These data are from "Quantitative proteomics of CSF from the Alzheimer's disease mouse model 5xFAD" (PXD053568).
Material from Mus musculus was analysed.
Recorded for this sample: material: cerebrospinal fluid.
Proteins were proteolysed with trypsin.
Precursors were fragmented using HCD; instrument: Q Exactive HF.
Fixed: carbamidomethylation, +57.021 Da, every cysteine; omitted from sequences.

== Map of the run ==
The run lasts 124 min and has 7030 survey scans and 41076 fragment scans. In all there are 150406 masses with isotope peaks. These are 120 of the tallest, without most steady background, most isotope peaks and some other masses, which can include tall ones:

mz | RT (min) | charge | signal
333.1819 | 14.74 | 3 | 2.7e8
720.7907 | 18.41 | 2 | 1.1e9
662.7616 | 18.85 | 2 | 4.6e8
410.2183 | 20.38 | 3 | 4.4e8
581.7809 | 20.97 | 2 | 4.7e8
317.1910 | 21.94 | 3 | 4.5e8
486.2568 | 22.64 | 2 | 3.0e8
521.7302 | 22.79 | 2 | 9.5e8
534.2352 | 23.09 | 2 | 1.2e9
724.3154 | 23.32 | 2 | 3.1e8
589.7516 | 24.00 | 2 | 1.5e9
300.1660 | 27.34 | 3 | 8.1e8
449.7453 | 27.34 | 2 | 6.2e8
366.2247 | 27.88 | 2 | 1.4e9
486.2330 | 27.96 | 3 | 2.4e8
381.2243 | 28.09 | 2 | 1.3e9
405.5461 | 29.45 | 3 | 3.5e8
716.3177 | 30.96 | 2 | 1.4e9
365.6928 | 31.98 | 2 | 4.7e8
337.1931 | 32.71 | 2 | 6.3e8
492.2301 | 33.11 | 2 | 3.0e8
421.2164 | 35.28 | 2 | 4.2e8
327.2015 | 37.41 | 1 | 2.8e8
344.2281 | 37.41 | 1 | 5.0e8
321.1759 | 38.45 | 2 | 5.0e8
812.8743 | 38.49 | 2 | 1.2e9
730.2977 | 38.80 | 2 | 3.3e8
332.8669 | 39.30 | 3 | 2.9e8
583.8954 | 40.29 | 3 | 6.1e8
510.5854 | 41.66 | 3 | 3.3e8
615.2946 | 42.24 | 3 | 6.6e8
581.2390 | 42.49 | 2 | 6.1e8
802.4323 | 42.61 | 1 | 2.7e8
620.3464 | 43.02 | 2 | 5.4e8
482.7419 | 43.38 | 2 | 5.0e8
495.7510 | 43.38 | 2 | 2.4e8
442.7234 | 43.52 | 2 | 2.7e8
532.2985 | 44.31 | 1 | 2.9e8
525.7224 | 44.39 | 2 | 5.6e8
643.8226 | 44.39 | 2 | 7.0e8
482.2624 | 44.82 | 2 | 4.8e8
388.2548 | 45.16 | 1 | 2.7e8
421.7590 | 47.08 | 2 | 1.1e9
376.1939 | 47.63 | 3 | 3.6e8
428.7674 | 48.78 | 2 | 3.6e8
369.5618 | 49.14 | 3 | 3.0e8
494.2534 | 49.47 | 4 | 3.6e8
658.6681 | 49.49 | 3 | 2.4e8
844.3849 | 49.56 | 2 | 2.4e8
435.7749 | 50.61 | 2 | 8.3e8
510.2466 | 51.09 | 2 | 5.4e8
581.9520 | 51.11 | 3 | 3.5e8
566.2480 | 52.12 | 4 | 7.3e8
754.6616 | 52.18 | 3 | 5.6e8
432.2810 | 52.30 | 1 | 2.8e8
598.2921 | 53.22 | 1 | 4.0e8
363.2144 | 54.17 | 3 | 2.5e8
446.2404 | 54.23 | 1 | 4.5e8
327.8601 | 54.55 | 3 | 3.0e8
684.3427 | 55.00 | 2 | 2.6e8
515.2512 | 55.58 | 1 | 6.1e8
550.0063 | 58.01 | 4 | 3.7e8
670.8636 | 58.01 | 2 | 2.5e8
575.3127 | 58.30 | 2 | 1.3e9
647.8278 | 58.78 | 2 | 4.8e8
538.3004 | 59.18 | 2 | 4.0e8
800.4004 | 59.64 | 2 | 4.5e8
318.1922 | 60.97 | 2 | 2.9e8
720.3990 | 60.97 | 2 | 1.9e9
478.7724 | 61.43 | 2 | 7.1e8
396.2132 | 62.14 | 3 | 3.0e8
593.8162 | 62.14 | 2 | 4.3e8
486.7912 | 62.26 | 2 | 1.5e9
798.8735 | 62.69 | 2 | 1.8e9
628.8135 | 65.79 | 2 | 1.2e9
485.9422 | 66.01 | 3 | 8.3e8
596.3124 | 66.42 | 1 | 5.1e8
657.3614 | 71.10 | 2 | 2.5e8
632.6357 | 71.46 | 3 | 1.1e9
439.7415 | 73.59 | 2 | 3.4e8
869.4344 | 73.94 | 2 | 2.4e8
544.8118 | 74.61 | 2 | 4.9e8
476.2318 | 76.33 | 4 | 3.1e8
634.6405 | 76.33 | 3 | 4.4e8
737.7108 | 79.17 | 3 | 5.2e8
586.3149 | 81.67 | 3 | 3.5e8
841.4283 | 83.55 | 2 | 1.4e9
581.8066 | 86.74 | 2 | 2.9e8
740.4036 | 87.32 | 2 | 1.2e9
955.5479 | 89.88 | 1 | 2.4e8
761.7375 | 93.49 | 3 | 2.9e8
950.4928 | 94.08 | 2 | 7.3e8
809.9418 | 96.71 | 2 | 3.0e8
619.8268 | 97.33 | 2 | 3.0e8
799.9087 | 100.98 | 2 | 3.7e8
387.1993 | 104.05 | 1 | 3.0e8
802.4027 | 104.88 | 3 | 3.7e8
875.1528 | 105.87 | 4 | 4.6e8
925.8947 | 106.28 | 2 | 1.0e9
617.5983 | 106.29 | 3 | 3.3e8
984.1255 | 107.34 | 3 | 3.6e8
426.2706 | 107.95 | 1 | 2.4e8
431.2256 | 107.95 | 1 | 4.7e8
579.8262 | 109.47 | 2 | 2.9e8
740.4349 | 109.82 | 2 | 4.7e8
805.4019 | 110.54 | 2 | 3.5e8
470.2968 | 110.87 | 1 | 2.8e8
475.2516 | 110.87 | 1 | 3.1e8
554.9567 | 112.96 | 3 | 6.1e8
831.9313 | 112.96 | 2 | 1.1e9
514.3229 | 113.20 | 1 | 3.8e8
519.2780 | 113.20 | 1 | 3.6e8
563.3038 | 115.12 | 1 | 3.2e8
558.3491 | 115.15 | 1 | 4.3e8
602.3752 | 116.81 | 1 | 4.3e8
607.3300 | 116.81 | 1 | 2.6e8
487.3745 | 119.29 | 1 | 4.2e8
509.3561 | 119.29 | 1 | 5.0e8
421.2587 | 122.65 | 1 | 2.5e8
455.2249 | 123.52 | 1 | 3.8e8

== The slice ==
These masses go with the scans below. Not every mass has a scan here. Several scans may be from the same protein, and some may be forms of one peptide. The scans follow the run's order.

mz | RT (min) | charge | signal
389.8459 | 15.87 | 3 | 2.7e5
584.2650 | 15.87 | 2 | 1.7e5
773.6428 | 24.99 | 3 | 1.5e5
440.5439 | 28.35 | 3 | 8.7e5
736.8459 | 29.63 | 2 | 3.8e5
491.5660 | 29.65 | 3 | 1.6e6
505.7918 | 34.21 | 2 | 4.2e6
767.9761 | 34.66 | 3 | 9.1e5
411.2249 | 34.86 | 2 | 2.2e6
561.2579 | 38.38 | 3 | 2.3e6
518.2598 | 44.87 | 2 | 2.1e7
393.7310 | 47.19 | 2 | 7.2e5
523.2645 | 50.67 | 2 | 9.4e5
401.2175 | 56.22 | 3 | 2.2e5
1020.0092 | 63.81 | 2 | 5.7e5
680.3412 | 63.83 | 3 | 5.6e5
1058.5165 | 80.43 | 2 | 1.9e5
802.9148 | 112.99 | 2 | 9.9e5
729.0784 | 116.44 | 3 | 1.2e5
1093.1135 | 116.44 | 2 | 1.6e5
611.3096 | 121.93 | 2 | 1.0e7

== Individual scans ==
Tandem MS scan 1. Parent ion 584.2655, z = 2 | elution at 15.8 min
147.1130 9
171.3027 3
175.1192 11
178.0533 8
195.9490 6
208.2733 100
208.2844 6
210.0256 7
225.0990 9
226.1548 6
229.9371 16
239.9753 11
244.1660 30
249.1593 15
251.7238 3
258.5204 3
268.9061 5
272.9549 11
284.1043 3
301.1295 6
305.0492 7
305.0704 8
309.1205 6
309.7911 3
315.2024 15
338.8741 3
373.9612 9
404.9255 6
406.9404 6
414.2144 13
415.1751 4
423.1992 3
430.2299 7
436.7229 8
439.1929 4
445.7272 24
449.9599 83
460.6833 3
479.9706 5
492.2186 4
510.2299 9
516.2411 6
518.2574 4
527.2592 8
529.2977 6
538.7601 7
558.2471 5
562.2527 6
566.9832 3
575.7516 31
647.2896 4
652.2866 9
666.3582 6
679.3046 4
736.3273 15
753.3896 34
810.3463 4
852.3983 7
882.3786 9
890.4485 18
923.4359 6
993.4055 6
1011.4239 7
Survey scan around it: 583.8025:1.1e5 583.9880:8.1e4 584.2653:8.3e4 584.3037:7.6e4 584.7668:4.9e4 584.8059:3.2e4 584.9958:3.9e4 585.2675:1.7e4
Ranking:
- RETEYGPCR	0.90
Source protein: Insulin-like growth factor-binding protein 3 (Igfbp3, P47878)
Peak identities:
147.1130 9 unassigned
171.3027 3 unassigned
175.1192 11 y1
178.0533 8 unassigned
195.9490 6 unassigned
208.2733 100 unassigned
208.2844 6 unassigned
210.0256 7 unassigned
225.0990 9 unassigned
226.1548 6 unassigned
229.9371 16 unassigned
239.9753 11 unassigned
244.1660 30 unassigned
249.1593 15 unassigned
251.7238 3 unassigned
258.5204 3 unassigned
268.9061 5 unassigned
272.9549 11 unassigned
284.1043 3 unassigned
301.1295 6 unassigned
305.0492 7 unassigned
305.0704 8 unassigned
309.1205 6 unassigned
309.7911 3 unassigned
315.2024 15 unassigned
338.8741 3 unassigned
373.9612 9 unassigned
404.9255 6 unassigned
406.9404 6 unassigned
414.2144 13 unassigned
415.1751 4 y3-17
423.1992 3 unassigned
430.2299 7 unassigned
436.7229 8 unassigned
439.1929 4 unassigned
445.7272 24 unassigned
449.9599 83 unassigned
460.6833 3 unassigned
479.9706 5 unassigned
492.2186 4 unassigned
510.2299 9 unassigned
516.2411 6 b4
518.2574 4 unassigned
527.2592 8 unassigned
529.2977 6 unassigned
538.7601 7 unassigned
558.2471 5 unassigned
562.2527 6 unassigned
566.9832 3 unassigned
575.7516 31 p-17^2
647.2896 4 unassigned
652.2866 9 y5
666.3582 6 unassigned
679.3046 4 b5
736.3273 15 b6
753.3896 34 unassigned
810.3463 4 unassigned
852.3983 7 unassigned
882.3786 9 y7
890.4485 18 unassigned
923.4359 6 unassigned
993.4055 6 b8
1011.4239 7 y8
Further peaks fit a co-eluting peptide: IYHSHVDAPK (2+, m/z 583.80): y1 147.1130; y2 244.1660; y3 315.2024; b3 414.2144; y4 430.2299; y5 529.2977; y6 666.3582; y7 753.3896; b7 852.3983; y8 890.4485; b8 923.4359

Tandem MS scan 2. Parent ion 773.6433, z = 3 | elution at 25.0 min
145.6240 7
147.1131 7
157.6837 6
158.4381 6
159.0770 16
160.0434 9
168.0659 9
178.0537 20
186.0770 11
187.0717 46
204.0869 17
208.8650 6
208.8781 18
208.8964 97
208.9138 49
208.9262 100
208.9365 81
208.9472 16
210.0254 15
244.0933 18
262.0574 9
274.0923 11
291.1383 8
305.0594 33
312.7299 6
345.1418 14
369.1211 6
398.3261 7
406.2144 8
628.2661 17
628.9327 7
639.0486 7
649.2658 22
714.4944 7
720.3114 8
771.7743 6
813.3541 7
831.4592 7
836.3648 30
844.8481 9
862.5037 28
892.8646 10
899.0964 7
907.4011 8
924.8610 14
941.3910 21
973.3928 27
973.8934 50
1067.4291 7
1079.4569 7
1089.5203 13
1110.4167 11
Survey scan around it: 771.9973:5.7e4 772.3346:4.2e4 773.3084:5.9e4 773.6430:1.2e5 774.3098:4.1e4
Ranking:
- GEGEPCGGGAAGGGHCAPGM(+15.99)ECVK with an M+1 precursor	0.50
- GEGEPCGGGAAGGGHCAP(+15.99)GMECVK with an M+1 precursor	0.40
The peaks do not settle the modification site.
Source protein: a variant or close relative of Insulin-like growth factor-binding protein 7 (Igfbp7, Q61581)
Peak identities for the leading candidate:
145.6240 7 unassigned
147.1131 7 y1
157.6837 6 unassigned
158.4381 6 unassigned
159.0770 16 a2
160.0434 9 unassigned
168.0659 9 unassigned
178.0537 20 unassigned
186.0770 11 unassigned
187.0717 46 b2
204.0869 17 unassigned
208.8650 6 unassigned
208.8781 18 unassigned
208.8964 97 unassigned
208.9138 49 unassigned
208.9262 100 unassigned
208.9365 81 unassigned
208.9472 16 unassigned
210.0254 15 unassigned
244.0933 18 b3
262.0574 9 unassigned
274.0923 11 unassigned
291.1383 8 unassigned
305.0594 33 unassigned
312.7299 6 unassigned
345.1418 14 unassigned
369.1211 6 unassigned
398.3261 7 unassigned
406.2144 8 y3
628.2661 17 unassigned
628.9327 7 unassigned
639.0486 7 unassigned
649.2658 22 unassigned
714.4944 7 unassigned
720.3114 8 unassigned
771.7743 6 unassigned
813.3541 7 unassigned
831.4592 7 unassigned
836.3648 30 y7
844.8481 9 y18^2
862.5037 28 unassigned
892.8646 10 y19-64^2
899.0964 7 unassigned
907.4011 8 y8
924.8610 14 y19^2
941.3910 21 y20-64^2
973.3928 27 y20^2
973.8934 50 y20^2 isotope
1067.4291 7 y9
1079.4569 7 unassigned
1089.5203 13 unassigned
1110.4167 11 unassigned

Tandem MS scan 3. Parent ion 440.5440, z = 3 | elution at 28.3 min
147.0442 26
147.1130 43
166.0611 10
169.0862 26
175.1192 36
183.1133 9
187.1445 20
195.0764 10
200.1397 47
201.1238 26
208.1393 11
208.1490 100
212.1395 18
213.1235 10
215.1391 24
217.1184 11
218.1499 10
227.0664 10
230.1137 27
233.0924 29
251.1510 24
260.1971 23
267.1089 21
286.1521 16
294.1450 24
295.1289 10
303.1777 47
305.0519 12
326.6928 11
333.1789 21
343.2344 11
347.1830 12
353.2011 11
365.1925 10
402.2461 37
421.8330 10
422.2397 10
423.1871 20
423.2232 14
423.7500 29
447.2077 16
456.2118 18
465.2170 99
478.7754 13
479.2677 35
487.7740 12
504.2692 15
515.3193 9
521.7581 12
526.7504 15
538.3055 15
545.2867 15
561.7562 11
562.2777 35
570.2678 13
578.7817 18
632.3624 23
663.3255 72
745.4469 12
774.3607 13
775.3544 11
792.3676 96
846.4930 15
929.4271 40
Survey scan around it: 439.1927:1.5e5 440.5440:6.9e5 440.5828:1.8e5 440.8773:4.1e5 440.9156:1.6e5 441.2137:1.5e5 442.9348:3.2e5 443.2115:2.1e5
Ranking:
- YNIHETCVQR	0.99
Source protein: Expressed sequence AI182371 (AI182371, A2AS37)
Peak identities:
147.0442 26 unassigned
147.1130 43 unassigned
166.0611 10 unassigned
169.0862 26 unassigned
175.1192 36 y1
183.1133 9 unassigned
187.1445 20 unassigned
195.0764 10 unassigned
200.1397 47 unassigned
201.1238 26 unassigned
208.1393 11 unassigned
208.1490 100 unassigned
212.1395 18 unassigned
213.1235 10 unassigned
215.1391 24 unassigned
217.1184 11 unassigned
218.1499 10 unassigned
227.0664 10 unassigned
230.1137 27 unassigned
233.0924 29 unassigned
251.1510 24 unassigned
260.1971 23 unassigned
267.1089 21 unassigned
286.1521 16 y2-17
294.1450 24 unassigned
295.1289 10 unassigned
303.1777 47 y2
305.0519 12 unassigned
326.6928 11 unassigned
333.1789 21 unassigned
343.2344 11 unassigned
347.1830 12 unassigned
353.2011 11 unassigned
365.1925 10 internal NIH
402.2461 37 y3
421.8330 10 unassigned
422.2397 10 unassigned
423.1871 20 unassigned
423.2232 14 unassigned
423.7500 29 unassigned
447.2077 16 unassigned
456.2118 18 y7-18^2
465.2170 99 y7^2
478.7754 13 unassigned
479.2677 35 unassigned
487.7740 12 unassigned
504.2692 15 unassigned
515.3193 9 unassigned
521.7581 12 y8^2
526.7504 15 unassigned
538.3055 15 unassigned
545.2867 15 unassigned
561.7562 11 unassigned
562.2777 35 y4
570.2678 13 y9-17^2
578.7817 18 y9^2
632.3624 23 unassigned
663.3255 72 y5
745.4469 12 unassigned
774.3607 13 y6-18
775.3544 11 unassigned
792.3676 96 y6
846.4930 15 unassigned
929.4271 40 y7

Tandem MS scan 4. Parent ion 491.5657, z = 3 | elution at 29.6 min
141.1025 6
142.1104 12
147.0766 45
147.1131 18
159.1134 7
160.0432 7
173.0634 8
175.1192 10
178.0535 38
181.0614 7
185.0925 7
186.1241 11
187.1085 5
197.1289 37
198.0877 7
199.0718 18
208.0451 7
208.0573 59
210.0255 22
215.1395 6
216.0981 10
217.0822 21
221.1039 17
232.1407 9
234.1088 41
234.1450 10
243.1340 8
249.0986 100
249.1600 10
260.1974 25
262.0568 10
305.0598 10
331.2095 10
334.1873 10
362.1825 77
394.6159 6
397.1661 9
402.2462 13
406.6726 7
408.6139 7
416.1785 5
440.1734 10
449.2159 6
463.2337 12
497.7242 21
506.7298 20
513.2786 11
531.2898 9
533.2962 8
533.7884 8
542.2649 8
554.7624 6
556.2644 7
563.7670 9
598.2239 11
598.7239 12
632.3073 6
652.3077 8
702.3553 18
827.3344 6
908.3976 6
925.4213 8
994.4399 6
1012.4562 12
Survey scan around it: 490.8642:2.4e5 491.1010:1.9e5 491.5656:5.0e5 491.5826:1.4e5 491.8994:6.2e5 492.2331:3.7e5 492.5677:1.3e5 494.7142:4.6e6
Ranking:
- GKDDVHCLSVQSQ	0.99
Source protein: Insulin-like growth factor-binding protein 3 (Igfbp3, P47878)
Peak identities:
141.1025 6 unassigned
142.1104 12 unassigned
147.0766 45 y1
147.1131 18 unassigned
159.1134 7 unassigned
160.0432 7 unassigned
173.0634 8 unassigned
175.1192 10 unassigned
178.0535 38 unassigned
181.0614 7 unassigned
185.0925 7 unassigned
186.1241 11 b2
187.1085 5 unassigned
197.1289 37 unassigned
198.0877 7 unassigned
199.0718 18 unassigned
208.0451 7 unassigned
208.0573 59 unassigned
210.0255 22 unassigned
215.1395 6 unassigned
216.0981 10 y2-18
217.0822 21 y2-17
221.1039 17 unassigned
232.1407 9 unassigned
234.1088 41 y2
234.1450 10 unassigned
243.1340 8 unassigned
249.0986 100 unassigned
249.1600 10 unassigned
260.1974 25 unassigned
262.0568 10 unassigned
305.0598 10 unassigned
331.2095 10 unassigned
334.1873 10 unassigned
362.1825 77 unassigned
394.6159 6 unassigned
397.1661 9 internal VHC
402.2462 13 unassigned
406.6726 7 b7^2
408.6139 7 unassigned
416.1785 5 b4
440.1734 10 unassigned
449.2159 6 unassigned
463.2337 12 unassigned
497.7242 21 b9-18^2
506.7298 20 b9^2
513.2786 11 unassigned
531.2898 9 unassigned
533.2962 8 unassigned
533.7884 8 unassigned
542.2649 8 unassigned
554.7624 6 unassigned
556.2644 7 b10^2
563.7670 9 unassigned
598.2239 11 unassigned
598.7239 12 unassigned
632.3073 6 unassigned
652.3077 8 b6
702.3553 18 unassigned
827.3344 6 unassigned
908.3976 6 b8-17
925.4213 8 b8
994.4399 6 b9-18
1012.4562 12 b9

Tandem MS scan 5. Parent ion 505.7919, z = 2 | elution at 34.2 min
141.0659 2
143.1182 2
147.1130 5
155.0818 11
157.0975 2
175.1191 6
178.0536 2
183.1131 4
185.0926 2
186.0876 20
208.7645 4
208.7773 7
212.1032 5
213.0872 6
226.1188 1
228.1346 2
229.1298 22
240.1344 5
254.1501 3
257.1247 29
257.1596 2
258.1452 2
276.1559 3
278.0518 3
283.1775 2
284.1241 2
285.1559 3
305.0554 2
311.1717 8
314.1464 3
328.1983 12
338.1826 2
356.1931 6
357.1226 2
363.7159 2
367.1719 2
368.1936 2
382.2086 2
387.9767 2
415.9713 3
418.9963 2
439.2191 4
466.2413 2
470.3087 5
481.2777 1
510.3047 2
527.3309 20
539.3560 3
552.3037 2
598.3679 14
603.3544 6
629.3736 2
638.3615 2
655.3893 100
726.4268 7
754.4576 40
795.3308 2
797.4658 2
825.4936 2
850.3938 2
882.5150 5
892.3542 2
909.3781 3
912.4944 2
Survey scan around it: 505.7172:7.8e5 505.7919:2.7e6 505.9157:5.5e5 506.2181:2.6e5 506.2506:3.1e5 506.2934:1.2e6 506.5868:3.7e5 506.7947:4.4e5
Ranking:
- GAGAVGAGPVVR	0.99
Source protein: Insulin-like growth factor-binding protein 3 (Igfbp3, P47878)
Peak identities:
141.0659 2 unassigned
143.1182 2 unassigned
147.1130 5 unassigned
155.0818 11 internal GP
157.0975 2 internal VG
175.1191 6 y1
178.0536 2 unassigned
183.1131 4 unassigned
185.0926 2 unassigned
186.0876 20 b3
208.7645 4 unassigned
208.7773 7 unassigned
212.1032 5 unassigned
213.0872 6 unassigned
226.1188 1 internal AGP
228.1346 2 internal GAV
229.1298 22 a4
240.1344 5 unassigned
254.1501 3 internal GPV
257.1247 29 b4
257.1596 2 y2-17
258.1452 2 unassigned
276.1559 3 unassigned
278.0518 3 unassigned
283.1775 2 unassigned
284.1241 2 unassigned
285.1559 3 internal GAVG
305.0554 2 unassigned
311.1717 8 unassigned
314.1464 3 unassigned
328.1983 12 y7^2
338.1826 2 b5-18
356.1931 6 b5
357.1226 2 unassigned
363.7159 2 unassigned
367.1719 2 unassigned
368.1936 2 unassigned
382.2086 2 unassigned
387.9767 2 unassigned
415.9713 3 unassigned
418.9963 2 unassigned
439.2191 4 unassigned
466.2413 2 b7-18
470.3087 5 y4
481.2777 1 unassigned
510.3047 2 y5-17
527.3309 20 y5
539.3560 3 unassigned
552.3037 2 unassigned
598.3679 14 y6
603.3544 6 unassigned
629.3736 2 unassigned
638.3615 2 y7-17
655.3893 100 y7
726.4268 7 unassigned
754.4576 40 y8
795.3308 2 unassigned
797.4658 2 unassigned
825.4936 2 y9
850.3938 2 unassigned
882.5150 5 y10
892.3542 2 unassigned
909.3781 3 unassigned
912.4944 2 unassigned

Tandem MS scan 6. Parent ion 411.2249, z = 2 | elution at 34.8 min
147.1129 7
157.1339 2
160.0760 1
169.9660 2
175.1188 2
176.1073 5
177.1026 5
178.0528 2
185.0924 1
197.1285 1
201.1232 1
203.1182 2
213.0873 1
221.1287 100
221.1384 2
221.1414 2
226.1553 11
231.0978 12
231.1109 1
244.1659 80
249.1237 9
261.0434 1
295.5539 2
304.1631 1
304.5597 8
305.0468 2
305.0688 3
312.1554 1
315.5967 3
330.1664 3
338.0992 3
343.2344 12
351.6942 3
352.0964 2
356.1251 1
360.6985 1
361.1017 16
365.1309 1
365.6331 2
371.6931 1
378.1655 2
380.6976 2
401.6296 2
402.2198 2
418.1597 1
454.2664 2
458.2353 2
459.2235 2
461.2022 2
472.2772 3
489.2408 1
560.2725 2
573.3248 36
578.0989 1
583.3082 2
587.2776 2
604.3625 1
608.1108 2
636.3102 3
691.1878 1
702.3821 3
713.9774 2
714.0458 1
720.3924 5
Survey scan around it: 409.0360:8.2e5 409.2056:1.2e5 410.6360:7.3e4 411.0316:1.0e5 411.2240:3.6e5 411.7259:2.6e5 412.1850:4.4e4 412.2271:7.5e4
Ranking:
- FTTEVPK	0.70
- TFTEVPK	0.25
The peaks leave doubt about the order of one residue pair.
Source protein: Stalled ribosome sensor GCN1 (Gcn1, E9PVA8), if the peptide is right
Peak identities for the leading candidate:
147.1129 7 y1
157.1339 2 unassigned
160.0760 1 unassigned
169.9660 2 unassigned
175.1188 2 unassigned
176.1073 5 unassigned
177.1026 5 unassigned
178.0528 2 unassigned
185.0924 1 unassigned
197.1285 1 internal VP
201.1232 1 unassigned
203.1182 2 unassigned
213.0873 1 internal TE-18
221.1287 100 a2
221.1384 2 unassigned
221.1414 2 unassigned
226.1553 11 y2-18
231.0978 12 internal TE
231.1109 1 b2-18
244.1659 80 y2
249.1237 9 b2
261.0434 1 unassigned
295.5539 2 unassigned
304.1631 1 unassigned
304.5597 8 unassigned
305.0468 2 unassigned
305.0688 3 unassigned
312.1554 1 internal TEV-18
315.5967 3 unassigned
330.1664 3 internal TEV
338.0992 3 unassigned
343.2344 12 y3
351.6942 3 unassigned
352.0964 2 unassigned
356.1251 1 unassigned
360.6985 1 unassigned
361.1017 16 unassigned
365.1309 1 unassigned
365.6331 2 unassigned
371.6931 1 unassigned
378.1655 2 unassigned
380.6976 2 unassigned
401.6296 2 unassigned
402.2198 2 p-18^2
418.1597 1 unassigned
454.2664 2 y4-18
458.2353 2 unassigned
459.2235 2 unassigned
461.2022 2 b4-18
472.2772 3 y4
489.2408 1 unassigned
560.2725 2 b5-18
573.3248 36 y5
578.0989 1 unassigned
583.3082 2 unassigned
587.2776 2 unassigned
604.3625 1 unassigned
608.1108 2 unassigned
636.3102 3 unassigned
691.1878 1 unassigned
702.3821 3 unassigned
713.9774 2 unassigned
714.0458 1 unassigned
720.3924 5 unassigned

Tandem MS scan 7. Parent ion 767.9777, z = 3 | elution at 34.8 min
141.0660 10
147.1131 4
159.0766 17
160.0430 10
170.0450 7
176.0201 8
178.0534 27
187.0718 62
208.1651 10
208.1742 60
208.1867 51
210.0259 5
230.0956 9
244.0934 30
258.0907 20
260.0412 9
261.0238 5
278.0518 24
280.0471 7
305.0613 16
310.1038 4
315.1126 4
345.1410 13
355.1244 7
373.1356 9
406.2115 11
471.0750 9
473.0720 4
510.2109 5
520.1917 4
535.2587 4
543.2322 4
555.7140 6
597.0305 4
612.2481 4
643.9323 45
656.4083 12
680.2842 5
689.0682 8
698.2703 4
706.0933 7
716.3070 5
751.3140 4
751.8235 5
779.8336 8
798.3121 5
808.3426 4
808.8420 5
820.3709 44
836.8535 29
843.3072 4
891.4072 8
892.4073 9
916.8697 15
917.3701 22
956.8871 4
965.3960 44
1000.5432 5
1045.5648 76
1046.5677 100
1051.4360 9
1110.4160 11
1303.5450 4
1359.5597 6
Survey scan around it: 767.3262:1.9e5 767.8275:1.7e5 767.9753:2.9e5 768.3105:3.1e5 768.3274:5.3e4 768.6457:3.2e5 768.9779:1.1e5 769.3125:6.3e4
Ranking:
- GEGEPCGGGAAGGGHCAPGMECVK	0.99
Source protein: a variant or close relative of Insulin-like growth factor-binding protein 7 (Igfbp7, Q61581)
Peak identities:
141.0660 10 unassigned
147.1131 4 y1
159.0766 17 a2
160.0430 10 unassigned
170.0450 7 unassigned
176.0201 8 unassigned
178.0534 27 unassigned
187.0718 62 b2
208.1651 10 unassigned
208.1742 60 unassigned
208.1867 51 unassigned
210.0259 5 unassigned
230.0956 9 unassigned
244.0934 30 b3
258.0907 20 unassigned
260.0412 9 unassigned
261.0238 5 unassigned
278.0518 24 unassigned
280.0471 7 unassigned
305.0613 16 unassigned
310.1038 4 unassigned
315.1126 4 internal PCG
345.1410 13 a4
355.1244 7 b4-18
373.1356 9 b4
406.2115 11 y3
471.0750 9 unassigned
473.0720 4 unassigned
510.2109 5 unassigned
520.1917 4 internal MECV
535.2587 4 y4
543.2322 4 unassigned
555.7140 6 unassigned
597.0305 4 unassigned
612.2481 4 unassigned
643.9323 45 unassigned
656.4083 12 unassigned
680.2842 5 y13^2
689.0682 8 unassigned
698.2703 4 unassigned
706.0933 7 unassigned
716.3070 5 unassigned
751.3140 4 unassigned
751.8235 5 unassigned
779.8336 8 y16^2
798.3121 5 unassigned
808.3426 4 y17^2
808.8420 5 y17^2 isotope
820.3709 44 y7
836.8535 29 y18^2
843.3072 4 unassigned
891.4072 8 y8
892.4073 9 y8 isotope
916.8697 15 y19^2
917.3701 22 y19^2 isotope
956.8871 4 y20-17^2
965.3960 44 y20^2
1000.5432 5 unassigned
1045.5648 76 unassigned
1046.5677 100 unassigned
1051.4360 9 y9
1110.4160 11 unassigned
1303.5450 4 unassigned
1359.5597 6 y13

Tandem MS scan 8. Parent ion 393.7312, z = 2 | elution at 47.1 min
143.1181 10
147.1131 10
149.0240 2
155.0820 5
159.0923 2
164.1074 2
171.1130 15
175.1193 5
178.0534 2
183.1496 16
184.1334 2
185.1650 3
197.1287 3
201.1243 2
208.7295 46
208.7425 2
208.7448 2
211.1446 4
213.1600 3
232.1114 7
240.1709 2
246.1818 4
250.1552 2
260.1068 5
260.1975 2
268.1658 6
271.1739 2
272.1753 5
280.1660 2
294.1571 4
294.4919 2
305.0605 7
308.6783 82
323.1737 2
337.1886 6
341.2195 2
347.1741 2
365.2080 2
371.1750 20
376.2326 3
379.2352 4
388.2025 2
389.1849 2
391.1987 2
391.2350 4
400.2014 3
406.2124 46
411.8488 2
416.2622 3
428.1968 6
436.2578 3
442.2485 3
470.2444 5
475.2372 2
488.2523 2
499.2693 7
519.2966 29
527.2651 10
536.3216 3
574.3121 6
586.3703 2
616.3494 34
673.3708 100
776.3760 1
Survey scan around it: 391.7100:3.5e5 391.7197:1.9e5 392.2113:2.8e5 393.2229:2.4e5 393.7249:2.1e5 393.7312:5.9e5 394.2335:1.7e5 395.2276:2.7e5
Ranking:
- IGPICVK	0.99
Source protein: Expressed sequence AI182371 (AI182371, A2AS37)
Peak identities:
143.1181 10 a2
147.1131 10 y1
149.0240 2 unassigned
155.0820 5 internal GP
159.0923 2 unassigned
164.1074 2 unassigned
171.1130 15 b2
175.1193 5 unassigned
178.0534 2 unassigned
183.1496 16 internal PI-28
184.1334 2 unassigned
185.1650 3 unassigned
197.1287 3 unassigned
201.1243 2 unassigned
208.7295 46 unassigned
208.7425 2 unassigned
208.7448 2 unassigned
211.1446 4 internal PI
213.1600 3 unassigned
232.1114 7 internal CV-28
240.1709 2 a3
246.1818 4 y2
250.1552 2 b3-18
260.1068 5 internal CV
260.1975 2 unassigned
268.1658 6 b3
271.1739 2 unassigned
272.1753 5 unassigned
280.1660 2 unassigned
294.1571 4 unassigned
294.4919 2 unassigned
305.0605 7 unassigned
308.6783 82 y5^2
323.1737 2 unassigned
337.1886 6 y6^2
341.2195 2 unassigned
347.1741 2 unassigned
365.2080 2 unassigned
371.1750 20 internal PIC
376.2326 3 unassigned
379.2352 4 unassigned
388.2025 2 y3-18
389.1849 2 y3-17
391.1987 2 unassigned
391.2350 4 unassigned
400.2014 3 unassigned
406.2124 46 y3
411.8488 2 unassigned
416.2622 3 unassigned
428.1968 6 internal GPIC
436.2578 3 unassigned
442.2485 3 unassigned
470.2444 5 internal PICV
475.2372 2 unassigned
488.2523 2 unassigned
499.2693 7 unassigned
519.2966 29 y4
527.2651 10 unassigned
536.3216 3 unassigned
574.3121 6 unassigned
586.3703 2 unassigned
616.3494 34 y5
673.3708 100 y6
776.3760 1 unassigned

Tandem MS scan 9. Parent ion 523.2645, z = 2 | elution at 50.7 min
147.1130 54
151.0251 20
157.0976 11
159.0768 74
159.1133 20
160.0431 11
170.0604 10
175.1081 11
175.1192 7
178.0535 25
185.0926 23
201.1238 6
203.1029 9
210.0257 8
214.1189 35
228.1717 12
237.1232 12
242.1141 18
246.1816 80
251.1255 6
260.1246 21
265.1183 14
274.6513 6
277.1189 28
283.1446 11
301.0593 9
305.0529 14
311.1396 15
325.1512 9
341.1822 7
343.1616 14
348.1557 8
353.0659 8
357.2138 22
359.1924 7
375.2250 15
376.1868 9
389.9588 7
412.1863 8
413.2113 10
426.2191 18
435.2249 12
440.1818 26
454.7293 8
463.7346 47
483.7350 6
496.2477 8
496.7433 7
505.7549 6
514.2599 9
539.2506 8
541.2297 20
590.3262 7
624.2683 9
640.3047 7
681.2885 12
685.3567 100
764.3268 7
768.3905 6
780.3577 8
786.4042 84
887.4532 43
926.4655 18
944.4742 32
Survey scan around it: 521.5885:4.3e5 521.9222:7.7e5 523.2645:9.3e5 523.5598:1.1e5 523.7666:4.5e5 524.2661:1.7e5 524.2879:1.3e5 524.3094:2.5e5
Ranking:
- TGTTYFEVK	0.99
Source protein: Expressed sequence AI182371 (AI182371, A2AS37)
Peak identities:
147.1130 54 y1
151.0251 20 unassigned
157.0976 11 unassigned
159.0768 74 b2
159.1133 20 unassigned
160.0431 11 unassigned
170.0604 10 unassigned
175.1081 11 internal TT-28
175.1192 7 unassigned
178.0535 25 unassigned
185.0926 23 internal TT-18
201.1238 6 unassigned
203.1029 9 internal TT
210.0257 8 unassigned
214.1189 35 unassigned
228.1717 12 y2-18
237.1232 12 internal TY-28
242.1141 18 b3-18
246.1816 80 y2
251.1255 6 unassigned
260.1246 21 b3
265.1183 14 internal TY
274.6513 6 unassigned
277.1189 28 internal FE
283.1446 11 internal YF-28
301.0593 9 unassigned
305.0529 14 unassigned
311.1396 15 internal YF
325.1512 9 unassigned
341.1822 7 unassigned
343.1616 14 b4-18
348.1557 8 unassigned
353.0659 8 unassigned
357.2138 22 y3-18
359.1924 7 unassigned
375.2250 15 y3
376.1868 9 internal FEV
389.9588 7 unassigned
412.1863 8 internal TYF
413.2113 10 unassigned
426.2191 18 unassigned
435.2249 12 y7-18^2
440.1818 26 internal YFE
454.7293 8 unassigned
463.7346 47 y8-18^2
483.7350 6 unassigned
496.2477 8 unassigned
496.7433 7 unassigned
505.7549 6 unassigned
514.2599 9 p-18^2
539.2506 8 internal YFEV
541.2297 20 internal TYFE
590.3262 7 unassigned
624.2683 9 unassigned
640.3047 7 unassigned
681.2885 12 unassigned
685.3567 100 y5
764.3268 7 unassigned
768.3905 6 y6-18
780.3577 8 unassigned
786.4042 84 y6
887.4532 43 y7
926.4655 18 y8-18
944.4742 32 y8

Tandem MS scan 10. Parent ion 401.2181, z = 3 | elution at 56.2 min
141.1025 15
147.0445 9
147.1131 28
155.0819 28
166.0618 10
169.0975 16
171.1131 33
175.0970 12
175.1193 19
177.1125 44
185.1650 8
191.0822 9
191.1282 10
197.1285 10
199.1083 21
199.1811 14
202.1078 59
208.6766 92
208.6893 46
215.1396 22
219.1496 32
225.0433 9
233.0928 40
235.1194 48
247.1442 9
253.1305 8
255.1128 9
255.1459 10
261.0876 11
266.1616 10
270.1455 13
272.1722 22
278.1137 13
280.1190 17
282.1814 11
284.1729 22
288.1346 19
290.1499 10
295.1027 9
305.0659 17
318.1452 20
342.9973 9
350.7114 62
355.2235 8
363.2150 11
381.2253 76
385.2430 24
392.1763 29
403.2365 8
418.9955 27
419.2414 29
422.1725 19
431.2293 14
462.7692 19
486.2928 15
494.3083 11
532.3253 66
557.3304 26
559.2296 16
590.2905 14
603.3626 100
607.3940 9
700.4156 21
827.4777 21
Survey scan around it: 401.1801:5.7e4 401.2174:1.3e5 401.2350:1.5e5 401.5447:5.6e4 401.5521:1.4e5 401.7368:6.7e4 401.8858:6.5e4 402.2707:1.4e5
Ranking:
- YNPGYLLPHK	0.90
Source protein: Plasma alpha-L-fucosidase (Fuca2, Q99KR8)
Peak identities:
141.1025 15 unassigned
147.0445 9 unassigned
147.1131 28 y1
155.0819 28 unassigned
166.0618 10 unassigned
169.0975 16 unassigned
171.1131 33 unassigned
175.0970 12 unassigned
175.1193 19 unassigned
177.1125 44 unassigned
185.1650 8 unassigned
191.0822 9 unassigned
191.1282 10 unassigned
197.1285 10 unassigned
199.1083 21 unassigned
199.1811 14 unassigned
202.1078 59 unassigned
208.6766 92 unassigned
208.6893 46 unassigned
215.1396 22 unassigned
219.1496 32 unassigned
225.0433 9 unassigned
233.0928 40 unassigned
235.1194 48 unassigned
247.1442 9 unassigned
253.1305 8 unassigned
255.1128 9 unassigned
255.1459 10 unassigned
261.0876 11 b2-17
266.1616 10 y2-18
270.1455 13 unassigned
272.1722 22 unassigned
278.1137 13 b2
280.1190 17 unassigned
282.1814 11 unassigned
284.1729 22 y2
288.1346 19 unassigned
290.1499 10 unassigned
295.1027 9 unassigned
305.0659 17 unassigned
318.1452 20 unassigned
342.9973 9 unassigned
350.7114 62 unassigned
355.2235 8 unassigned
363.2150 11 y3-18
381.2253 76 y3
385.2430 24 unassigned
392.1763 29 unassigned
403.2365 8 unassigned
418.9955 27 unassigned
419.2414 29 unassigned
422.1725 19 unassigned
431.2293 14 unassigned
462.7692 19 y8^2
486.2928 15 unassigned
494.3083 11 y4
532.3253 66 unassigned
557.3304 26 unassigned
559.2296 16 unassigned
590.2905 14 unassigned
603.3626 100 unassigned
607.3940 9 y5
700.4156 21 unassigned
827.4777 21 y7

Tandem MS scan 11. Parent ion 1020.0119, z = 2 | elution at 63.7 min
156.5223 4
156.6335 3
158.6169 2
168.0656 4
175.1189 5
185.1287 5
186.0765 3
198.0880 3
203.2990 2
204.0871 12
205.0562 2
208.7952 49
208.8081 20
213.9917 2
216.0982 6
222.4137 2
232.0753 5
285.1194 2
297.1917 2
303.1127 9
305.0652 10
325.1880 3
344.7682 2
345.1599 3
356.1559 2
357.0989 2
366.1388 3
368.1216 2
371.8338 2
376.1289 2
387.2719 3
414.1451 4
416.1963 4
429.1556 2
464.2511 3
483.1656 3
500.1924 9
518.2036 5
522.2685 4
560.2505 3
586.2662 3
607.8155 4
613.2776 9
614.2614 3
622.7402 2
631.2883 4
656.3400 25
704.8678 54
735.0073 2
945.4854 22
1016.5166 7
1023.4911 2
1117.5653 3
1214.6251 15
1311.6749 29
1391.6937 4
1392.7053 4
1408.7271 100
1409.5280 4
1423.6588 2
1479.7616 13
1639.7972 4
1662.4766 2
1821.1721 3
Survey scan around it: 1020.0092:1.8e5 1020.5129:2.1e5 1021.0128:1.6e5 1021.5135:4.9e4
Ranking:
- ALSQCAPPPTAPACTELVR	0.99
Source protein: Insulin-like growth factor-binding protein 3 (Igfbp3, P47878)
Peak identities:
156.5223 4 unassigned
156.6335 3 unassigned
158.6169 2 unassigned
168.0656 4 unassigned
175.1189 5 y1
185.1287 5 b2
186.0765 3 unassigned
198.0880 3 internal SQ-18
203.2990 2 unassigned
204.0871 12 unassigned
205.0562 2 unassigned
208.7952 49 unassigned
208.8081 20 unassigned
213.9917 2 unassigned
216.0982 6 internal SQ
222.4137 2 unassigned
232.0753 5 internal CA
285.1194 2 unassigned
297.1917 2 unassigned
303.1127 9 unassigned
305.0652 10 unassigned
325.1880 3 unassigned
344.7682 2 unassigned
345.1599 3 unassigned
356.1559 2 unassigned
357.0989 2 unassigned
366.1388 3 unassigned
368.1216 2 unassigned
371.8338 2 unassigned
376.1289 2 internal SQC
387.2719 3 y3
414.1451 4 unassigned
416.1963 4 unassigned
429.1556 2 unassigned
464.2511 3 internal PPPTA
483.1656 3 unassigned
500.1924 9 unassigned
518.2036 5 unassigned
522.2685 4 unassigned
560.2505 3 b5
586.2662 3 unassigned
607.8155 4 y11^2
613.2776 9 b6-18
614.2614 3 b6-17
622.7402 2 unassigned
631.2883 4 b6
656.3400 25 y12^2
704.8678 54 y13^2
735.0073 2 unassigned
945.4854 22 y8
1016.5166 7 y9
1023.4911 2 b10
1117.5653 3 y10
1214.6251 15 y11
1311.6749 29 y12
1391.6937 4 y13-17
1392.7053 4 y13-17 isotope
1408.7271 100 y13
1409.5280 4 unassigned
1423.6588 2 unassigned
1479.7616 13 y14
1639.7972 4 y15
1662.4766 2 unassigned
1821.1721 3 unassigned

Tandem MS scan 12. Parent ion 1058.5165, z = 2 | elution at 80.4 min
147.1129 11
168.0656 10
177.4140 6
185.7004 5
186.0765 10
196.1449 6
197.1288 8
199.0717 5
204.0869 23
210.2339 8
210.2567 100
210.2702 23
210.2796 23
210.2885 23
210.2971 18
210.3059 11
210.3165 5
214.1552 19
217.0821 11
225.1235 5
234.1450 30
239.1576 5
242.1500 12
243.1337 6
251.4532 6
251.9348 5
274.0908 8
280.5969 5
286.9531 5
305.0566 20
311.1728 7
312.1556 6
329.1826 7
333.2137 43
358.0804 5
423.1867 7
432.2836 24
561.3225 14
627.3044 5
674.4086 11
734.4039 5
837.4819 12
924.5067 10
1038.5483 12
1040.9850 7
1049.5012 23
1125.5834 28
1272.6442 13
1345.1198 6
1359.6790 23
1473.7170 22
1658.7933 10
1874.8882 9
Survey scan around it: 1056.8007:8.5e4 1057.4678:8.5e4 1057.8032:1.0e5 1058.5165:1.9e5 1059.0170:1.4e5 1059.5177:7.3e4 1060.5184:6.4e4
Ranking:
- QLSEGQNSFSNSYLEVVSK	0.99
Source protein: Expressed sequence AI182371 (AI182371, A2AS37)
Peak identities:
147.1129 11 y1
168.0656 10 unassigned
177.4140 6 unassigned
185.7004 5 unassigned
186.0765 10 unassigned
196.1449 6 unassigned
197.1288 8 unassigned
199.0717 5 internal SE-18
204.0869 23 unassigned
210.2339 8 unassigned
210.2567 100 unassigned
210.2702 23 unassigned
210.2796 23 unassigned
210.2885 23 unassigned
210.2971 18 unassigned
210.3059 11 unassigned
210.3165 5 unassigned
214.1552 19 a2
217.0821 11 internal SE
225.1235 5 b2-17
234.1450 30 y2
239.1576 5 unassigned
242.1500 12 b2
243.1337 6 internal LE
251.4532 6 unassigned
251.9348 5 unassigned
274.0908 8 unassigned
280.5969 5 unassigned
286.9531 5 unassigned
305.0566 20 unassigned
311.1728 7 b3-18
312.1556 6 b3-17
329.1826 7 b3
333.2137 43 y3
358.0804 5 unassigned
423.1867 7 unassigned
432.2836 24 y4
561.3225 14 y5
627.3044 5 unassigned
674.4086 11 y6
734.4039 5 unassigned
837.4819 12 y7
924.5067 10 y8
1038.5483 12 y9
1040.9850 7 unassigned
1049.5012 23 p-18^2
1125.5834 28 y10
1272.6442 13 y11
1345.1198 6 unassigned
1359.6790 23 y12
1473.7170 22 y13
1658.7933 10 y15
1874.8882 9 y17

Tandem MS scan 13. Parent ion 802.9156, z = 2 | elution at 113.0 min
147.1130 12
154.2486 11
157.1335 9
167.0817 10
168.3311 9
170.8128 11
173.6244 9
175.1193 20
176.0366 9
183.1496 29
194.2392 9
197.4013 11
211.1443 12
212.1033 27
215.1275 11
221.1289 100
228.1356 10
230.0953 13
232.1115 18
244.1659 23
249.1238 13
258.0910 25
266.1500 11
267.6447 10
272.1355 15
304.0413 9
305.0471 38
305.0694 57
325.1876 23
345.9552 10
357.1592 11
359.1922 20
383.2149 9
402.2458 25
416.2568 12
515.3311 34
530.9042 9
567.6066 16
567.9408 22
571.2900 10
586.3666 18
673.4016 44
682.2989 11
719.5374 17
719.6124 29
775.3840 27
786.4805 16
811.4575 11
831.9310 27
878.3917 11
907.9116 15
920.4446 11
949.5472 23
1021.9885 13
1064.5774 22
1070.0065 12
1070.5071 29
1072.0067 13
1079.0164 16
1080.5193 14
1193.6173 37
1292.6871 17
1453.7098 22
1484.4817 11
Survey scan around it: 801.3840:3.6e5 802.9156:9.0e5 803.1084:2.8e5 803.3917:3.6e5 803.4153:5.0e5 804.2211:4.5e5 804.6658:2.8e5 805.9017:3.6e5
Ranking: no peptide assigned

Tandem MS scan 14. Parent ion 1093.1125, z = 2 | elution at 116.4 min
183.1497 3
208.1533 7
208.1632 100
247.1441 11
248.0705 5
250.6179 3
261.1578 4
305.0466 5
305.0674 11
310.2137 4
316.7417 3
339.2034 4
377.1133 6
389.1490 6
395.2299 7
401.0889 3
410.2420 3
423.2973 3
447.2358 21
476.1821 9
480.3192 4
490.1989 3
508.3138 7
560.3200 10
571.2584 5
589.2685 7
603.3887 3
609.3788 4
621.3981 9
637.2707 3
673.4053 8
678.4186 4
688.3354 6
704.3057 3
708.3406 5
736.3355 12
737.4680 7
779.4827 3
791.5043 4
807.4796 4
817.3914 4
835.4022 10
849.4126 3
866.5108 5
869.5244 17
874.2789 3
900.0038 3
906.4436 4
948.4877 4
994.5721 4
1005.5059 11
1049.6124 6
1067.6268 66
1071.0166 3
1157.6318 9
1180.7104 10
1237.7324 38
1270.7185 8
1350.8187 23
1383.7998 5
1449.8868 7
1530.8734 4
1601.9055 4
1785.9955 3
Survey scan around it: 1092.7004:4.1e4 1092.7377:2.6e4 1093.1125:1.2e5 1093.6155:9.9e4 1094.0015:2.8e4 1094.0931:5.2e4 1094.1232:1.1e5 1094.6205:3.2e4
Ranking:
- VFLSCEVIGIPTPVLIWNK	0.99
Source protein: Insulin-like growth factor-binding protein 7 (Igfbp7, Q61581)
Peak identities:
183.1497 3 unassigned
208.1533 7 unassigned
208.1632 100 unassigned
247.1441 11 b2
248.0705 5 internal SC
250.6179 3 unassigned
261.1578 4 y2
305.0466 5 unassigned
305.0674 11 unassigned
310.2137 4 internal PVL
316.7417 3 unassigned
339.2034 4 unassigned
377.1133 6 internal SCE
389.1490 6 internal CEV
395.2299 7 internal PTPV
401.0889 3 unassigned
410.2420 3 unassigned
423.2973 3 internal PVLI
447.2358 21 y3
476.1821 9 internal SCEV
480.3192 4 unassigned
490.1989 3 internal LSCE
508.3138 7 internal PTPVL
560.3200 10 y4
571.2584 5 unassigned
589.2685 7 unassigned
603.3887 3 unassigned
609.3788 4 internal PVLIW
621.3981 9 internal PTPVLI
637.2707 3 unassigned
673.4053 8 y5
678.4186 4 unassigned
688.3354 6 unassigned
704.3057 3 unassigned
708.3406 5 a6
736.3355 12 b6
737.4680 7 unassigned
779.4827 3 unassigned
791.5043 4 unassigned
807.4796 4 unassigned
817.3914 4 b7-18
835.4022 10 b7
849.4126 3 unassigned
866.5108 5 unassigned
869.5244 17 y7
874.2789 3 unassigned
900.0038 3 unassigned
906.4436 4 unassigned
948.4877 4 b8
994.5721 4 unassigned
1005.5059 11 b9
1049.6124 6 y9-18
1067.6268 66 y9
1071.0166 3 unassigned
1157.6318 9 unassigned
1180.7104 10 y10
1237.7324 38 y11
1270.7185 8 unassigned
1350.8187 23 y12
1383.7998 5 unassigned
1449.8868 7 y13
1530.8734 4 unassigned
1601.9055 4 unassigned
1785.9955 3 unassigned

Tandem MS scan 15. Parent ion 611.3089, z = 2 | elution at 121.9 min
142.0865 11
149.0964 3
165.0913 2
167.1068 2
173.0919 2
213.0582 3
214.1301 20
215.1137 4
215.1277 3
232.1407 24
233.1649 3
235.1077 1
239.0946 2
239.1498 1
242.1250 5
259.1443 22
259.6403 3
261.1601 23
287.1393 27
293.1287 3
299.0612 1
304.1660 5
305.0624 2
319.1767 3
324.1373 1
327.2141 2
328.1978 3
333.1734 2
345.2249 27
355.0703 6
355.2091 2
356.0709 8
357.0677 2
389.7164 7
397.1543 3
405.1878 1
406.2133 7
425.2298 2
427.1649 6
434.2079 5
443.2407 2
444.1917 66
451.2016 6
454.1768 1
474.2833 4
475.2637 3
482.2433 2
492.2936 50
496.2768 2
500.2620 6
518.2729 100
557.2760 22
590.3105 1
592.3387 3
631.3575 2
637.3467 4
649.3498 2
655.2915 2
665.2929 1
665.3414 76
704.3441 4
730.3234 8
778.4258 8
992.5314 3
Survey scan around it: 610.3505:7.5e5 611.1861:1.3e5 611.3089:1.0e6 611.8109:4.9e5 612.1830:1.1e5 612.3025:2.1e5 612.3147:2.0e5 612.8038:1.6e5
Ranking:
- EKM(+15.99)IWWANK	0.80
- something unlisted	0.20
Source protein: Stalled ribosome sensor GCN1 (Gcn1, E9PVA8), if the peptide is right
Peak identities:
142.0865 11 unassigned
149.0964 3 unassigned
165.0913 2 unassigned
167.1068 2 unassigned
173.0919 2 unassigned
213.0582 3 unassigned
214.1301 20 unassigned
215.1137 4 unassigned
215.1277 3 unassigned
232.1407 24 unassigned
233.1649 3 unassigned
235.1077 1 unassigned
239.0946 2 unassigned
239.1498 1 unassigned
242.1250 5 unassigned
259.1443 22 unassigned
259.6403 3 b4^2
261.1601 23 y2
287.1393 27 unassigned
293.1287 3 unassigned
299.0612 1 unassigned
304.1660 5 unassigned
305.0624 2 unassigned
319.1767 3 unassigned
324.1373 1 unassigned
327.2141 2 unassigned
328.1978 3 unassigned
333.1734 2 unassigned
345.2249 27 unassigned
355.0703 6 unassigned
355.2091 2 unassigned
356.0709 8 unassigned
357.0677 2 unassigned
389.7164 7 unassigned
397.1543 3 unassigned
405.1878 1 b3
406.2133 7 unassigned
425.2298 2 unassigned
427.1649 6 unassigned
434.2079 5 unassigned
443.2407 2 unassigned
444.1917 66 unassigned
451.2016 6 unassigned
454.1768 1 unassigned
474.2833 4 unassigned
475.2637 3 unassigned
482.2433 2 unassigned
492.2936 50 unassigned
496.2768 2 unassigned
500.2620 6 b4-18
518.2729 100 b4
557.2760 22 unassigned
590.3105 1 unassigned
592.3387 3 unassigned
631.3575 2 unassigned
637.3467 4 unassigned
649.3498 2 unassigned
655.2915 2 unassigned
665.2929 1 unassigned
665.3414 76 unassigned
704.3441 4 unassigned
730.3234 8 unassigned
778.4258 8 unassigned
992.5314 3 unassigned

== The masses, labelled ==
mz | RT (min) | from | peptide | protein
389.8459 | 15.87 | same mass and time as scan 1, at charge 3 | RETEYGPCR | Igfbp3
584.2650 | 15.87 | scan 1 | RETEYGPCR | Igfbp3
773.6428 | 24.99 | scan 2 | GEGEPCGGGAAGGGHCAPGM(+15.99)ECVK with an M+1 precursor (site uncertain) | a variant or close relative of Igfbp7
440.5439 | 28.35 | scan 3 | YNIHETCVQR | Expressed sequence AI182371 (A2AS37)
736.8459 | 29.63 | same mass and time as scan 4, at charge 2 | GKDDVHCLSVQSQ | Igfbp3
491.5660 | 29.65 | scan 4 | GKDDVHCLSVQSQ | Igfbp3
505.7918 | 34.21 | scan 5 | GAGAVGAGPVVR | Igfbp3
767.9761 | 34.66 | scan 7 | GEGEPCGGGAAGGGHCAPGMECVK | a variant or close relative of Igfbp7
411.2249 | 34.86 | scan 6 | FTTEVPK (uncertain) | Gcn1, if the peptide is right
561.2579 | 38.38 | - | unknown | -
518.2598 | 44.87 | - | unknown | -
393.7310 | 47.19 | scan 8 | IGPICVK | Expressed sequence AI182371 (A2AS37)
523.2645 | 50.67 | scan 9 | TGTTYFEVK | Expressed sequence AI182371 (A2AS37)
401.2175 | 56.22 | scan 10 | YNPGYLLPHK | Fuca2
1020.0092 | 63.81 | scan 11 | ALSQCAPPPTAPACTELVR | Igfbp3
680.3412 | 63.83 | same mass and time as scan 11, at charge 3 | ALSQCAPPPTAPACTELVR | Igfbp3
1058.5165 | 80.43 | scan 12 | QLSEGQNSFSNSYLEVVSK | Expressed sequence AI182371 (A2AS37)
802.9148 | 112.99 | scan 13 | unknown | -
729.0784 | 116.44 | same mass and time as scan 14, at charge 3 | VFLSCEVIGIPTPVLIWNK | Igfbp7
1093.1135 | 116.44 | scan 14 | VFLSCEVIGIPTPVLIWNK | Igfbp7
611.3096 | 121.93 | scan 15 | EKM(+15.99)IWWANK (uncertain) | Gcn1, if the peptide is right

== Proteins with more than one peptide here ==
- Scans 1, 4, 5 and 11: 4 peptides of Insulin-like growth factor-binding protein 3 (Igfbp3, P47878). These scans cover residues 28-39, 47-65, 207-215 and 280-292 of its 292 residues.
- Scans 2, 7 and 14: 2 peptides of Insulin-like growth factor-binding protein 7 (Igfbp7, Q61581) or of its close relatives.
- Scans 3, 8, 9 and 12: 4 peptides of Expressed sequence AI182371 (AI182371, A2AS37). These scans cover residues 99-117, 220-228, 291-300 and 306-312 of its 356 residues.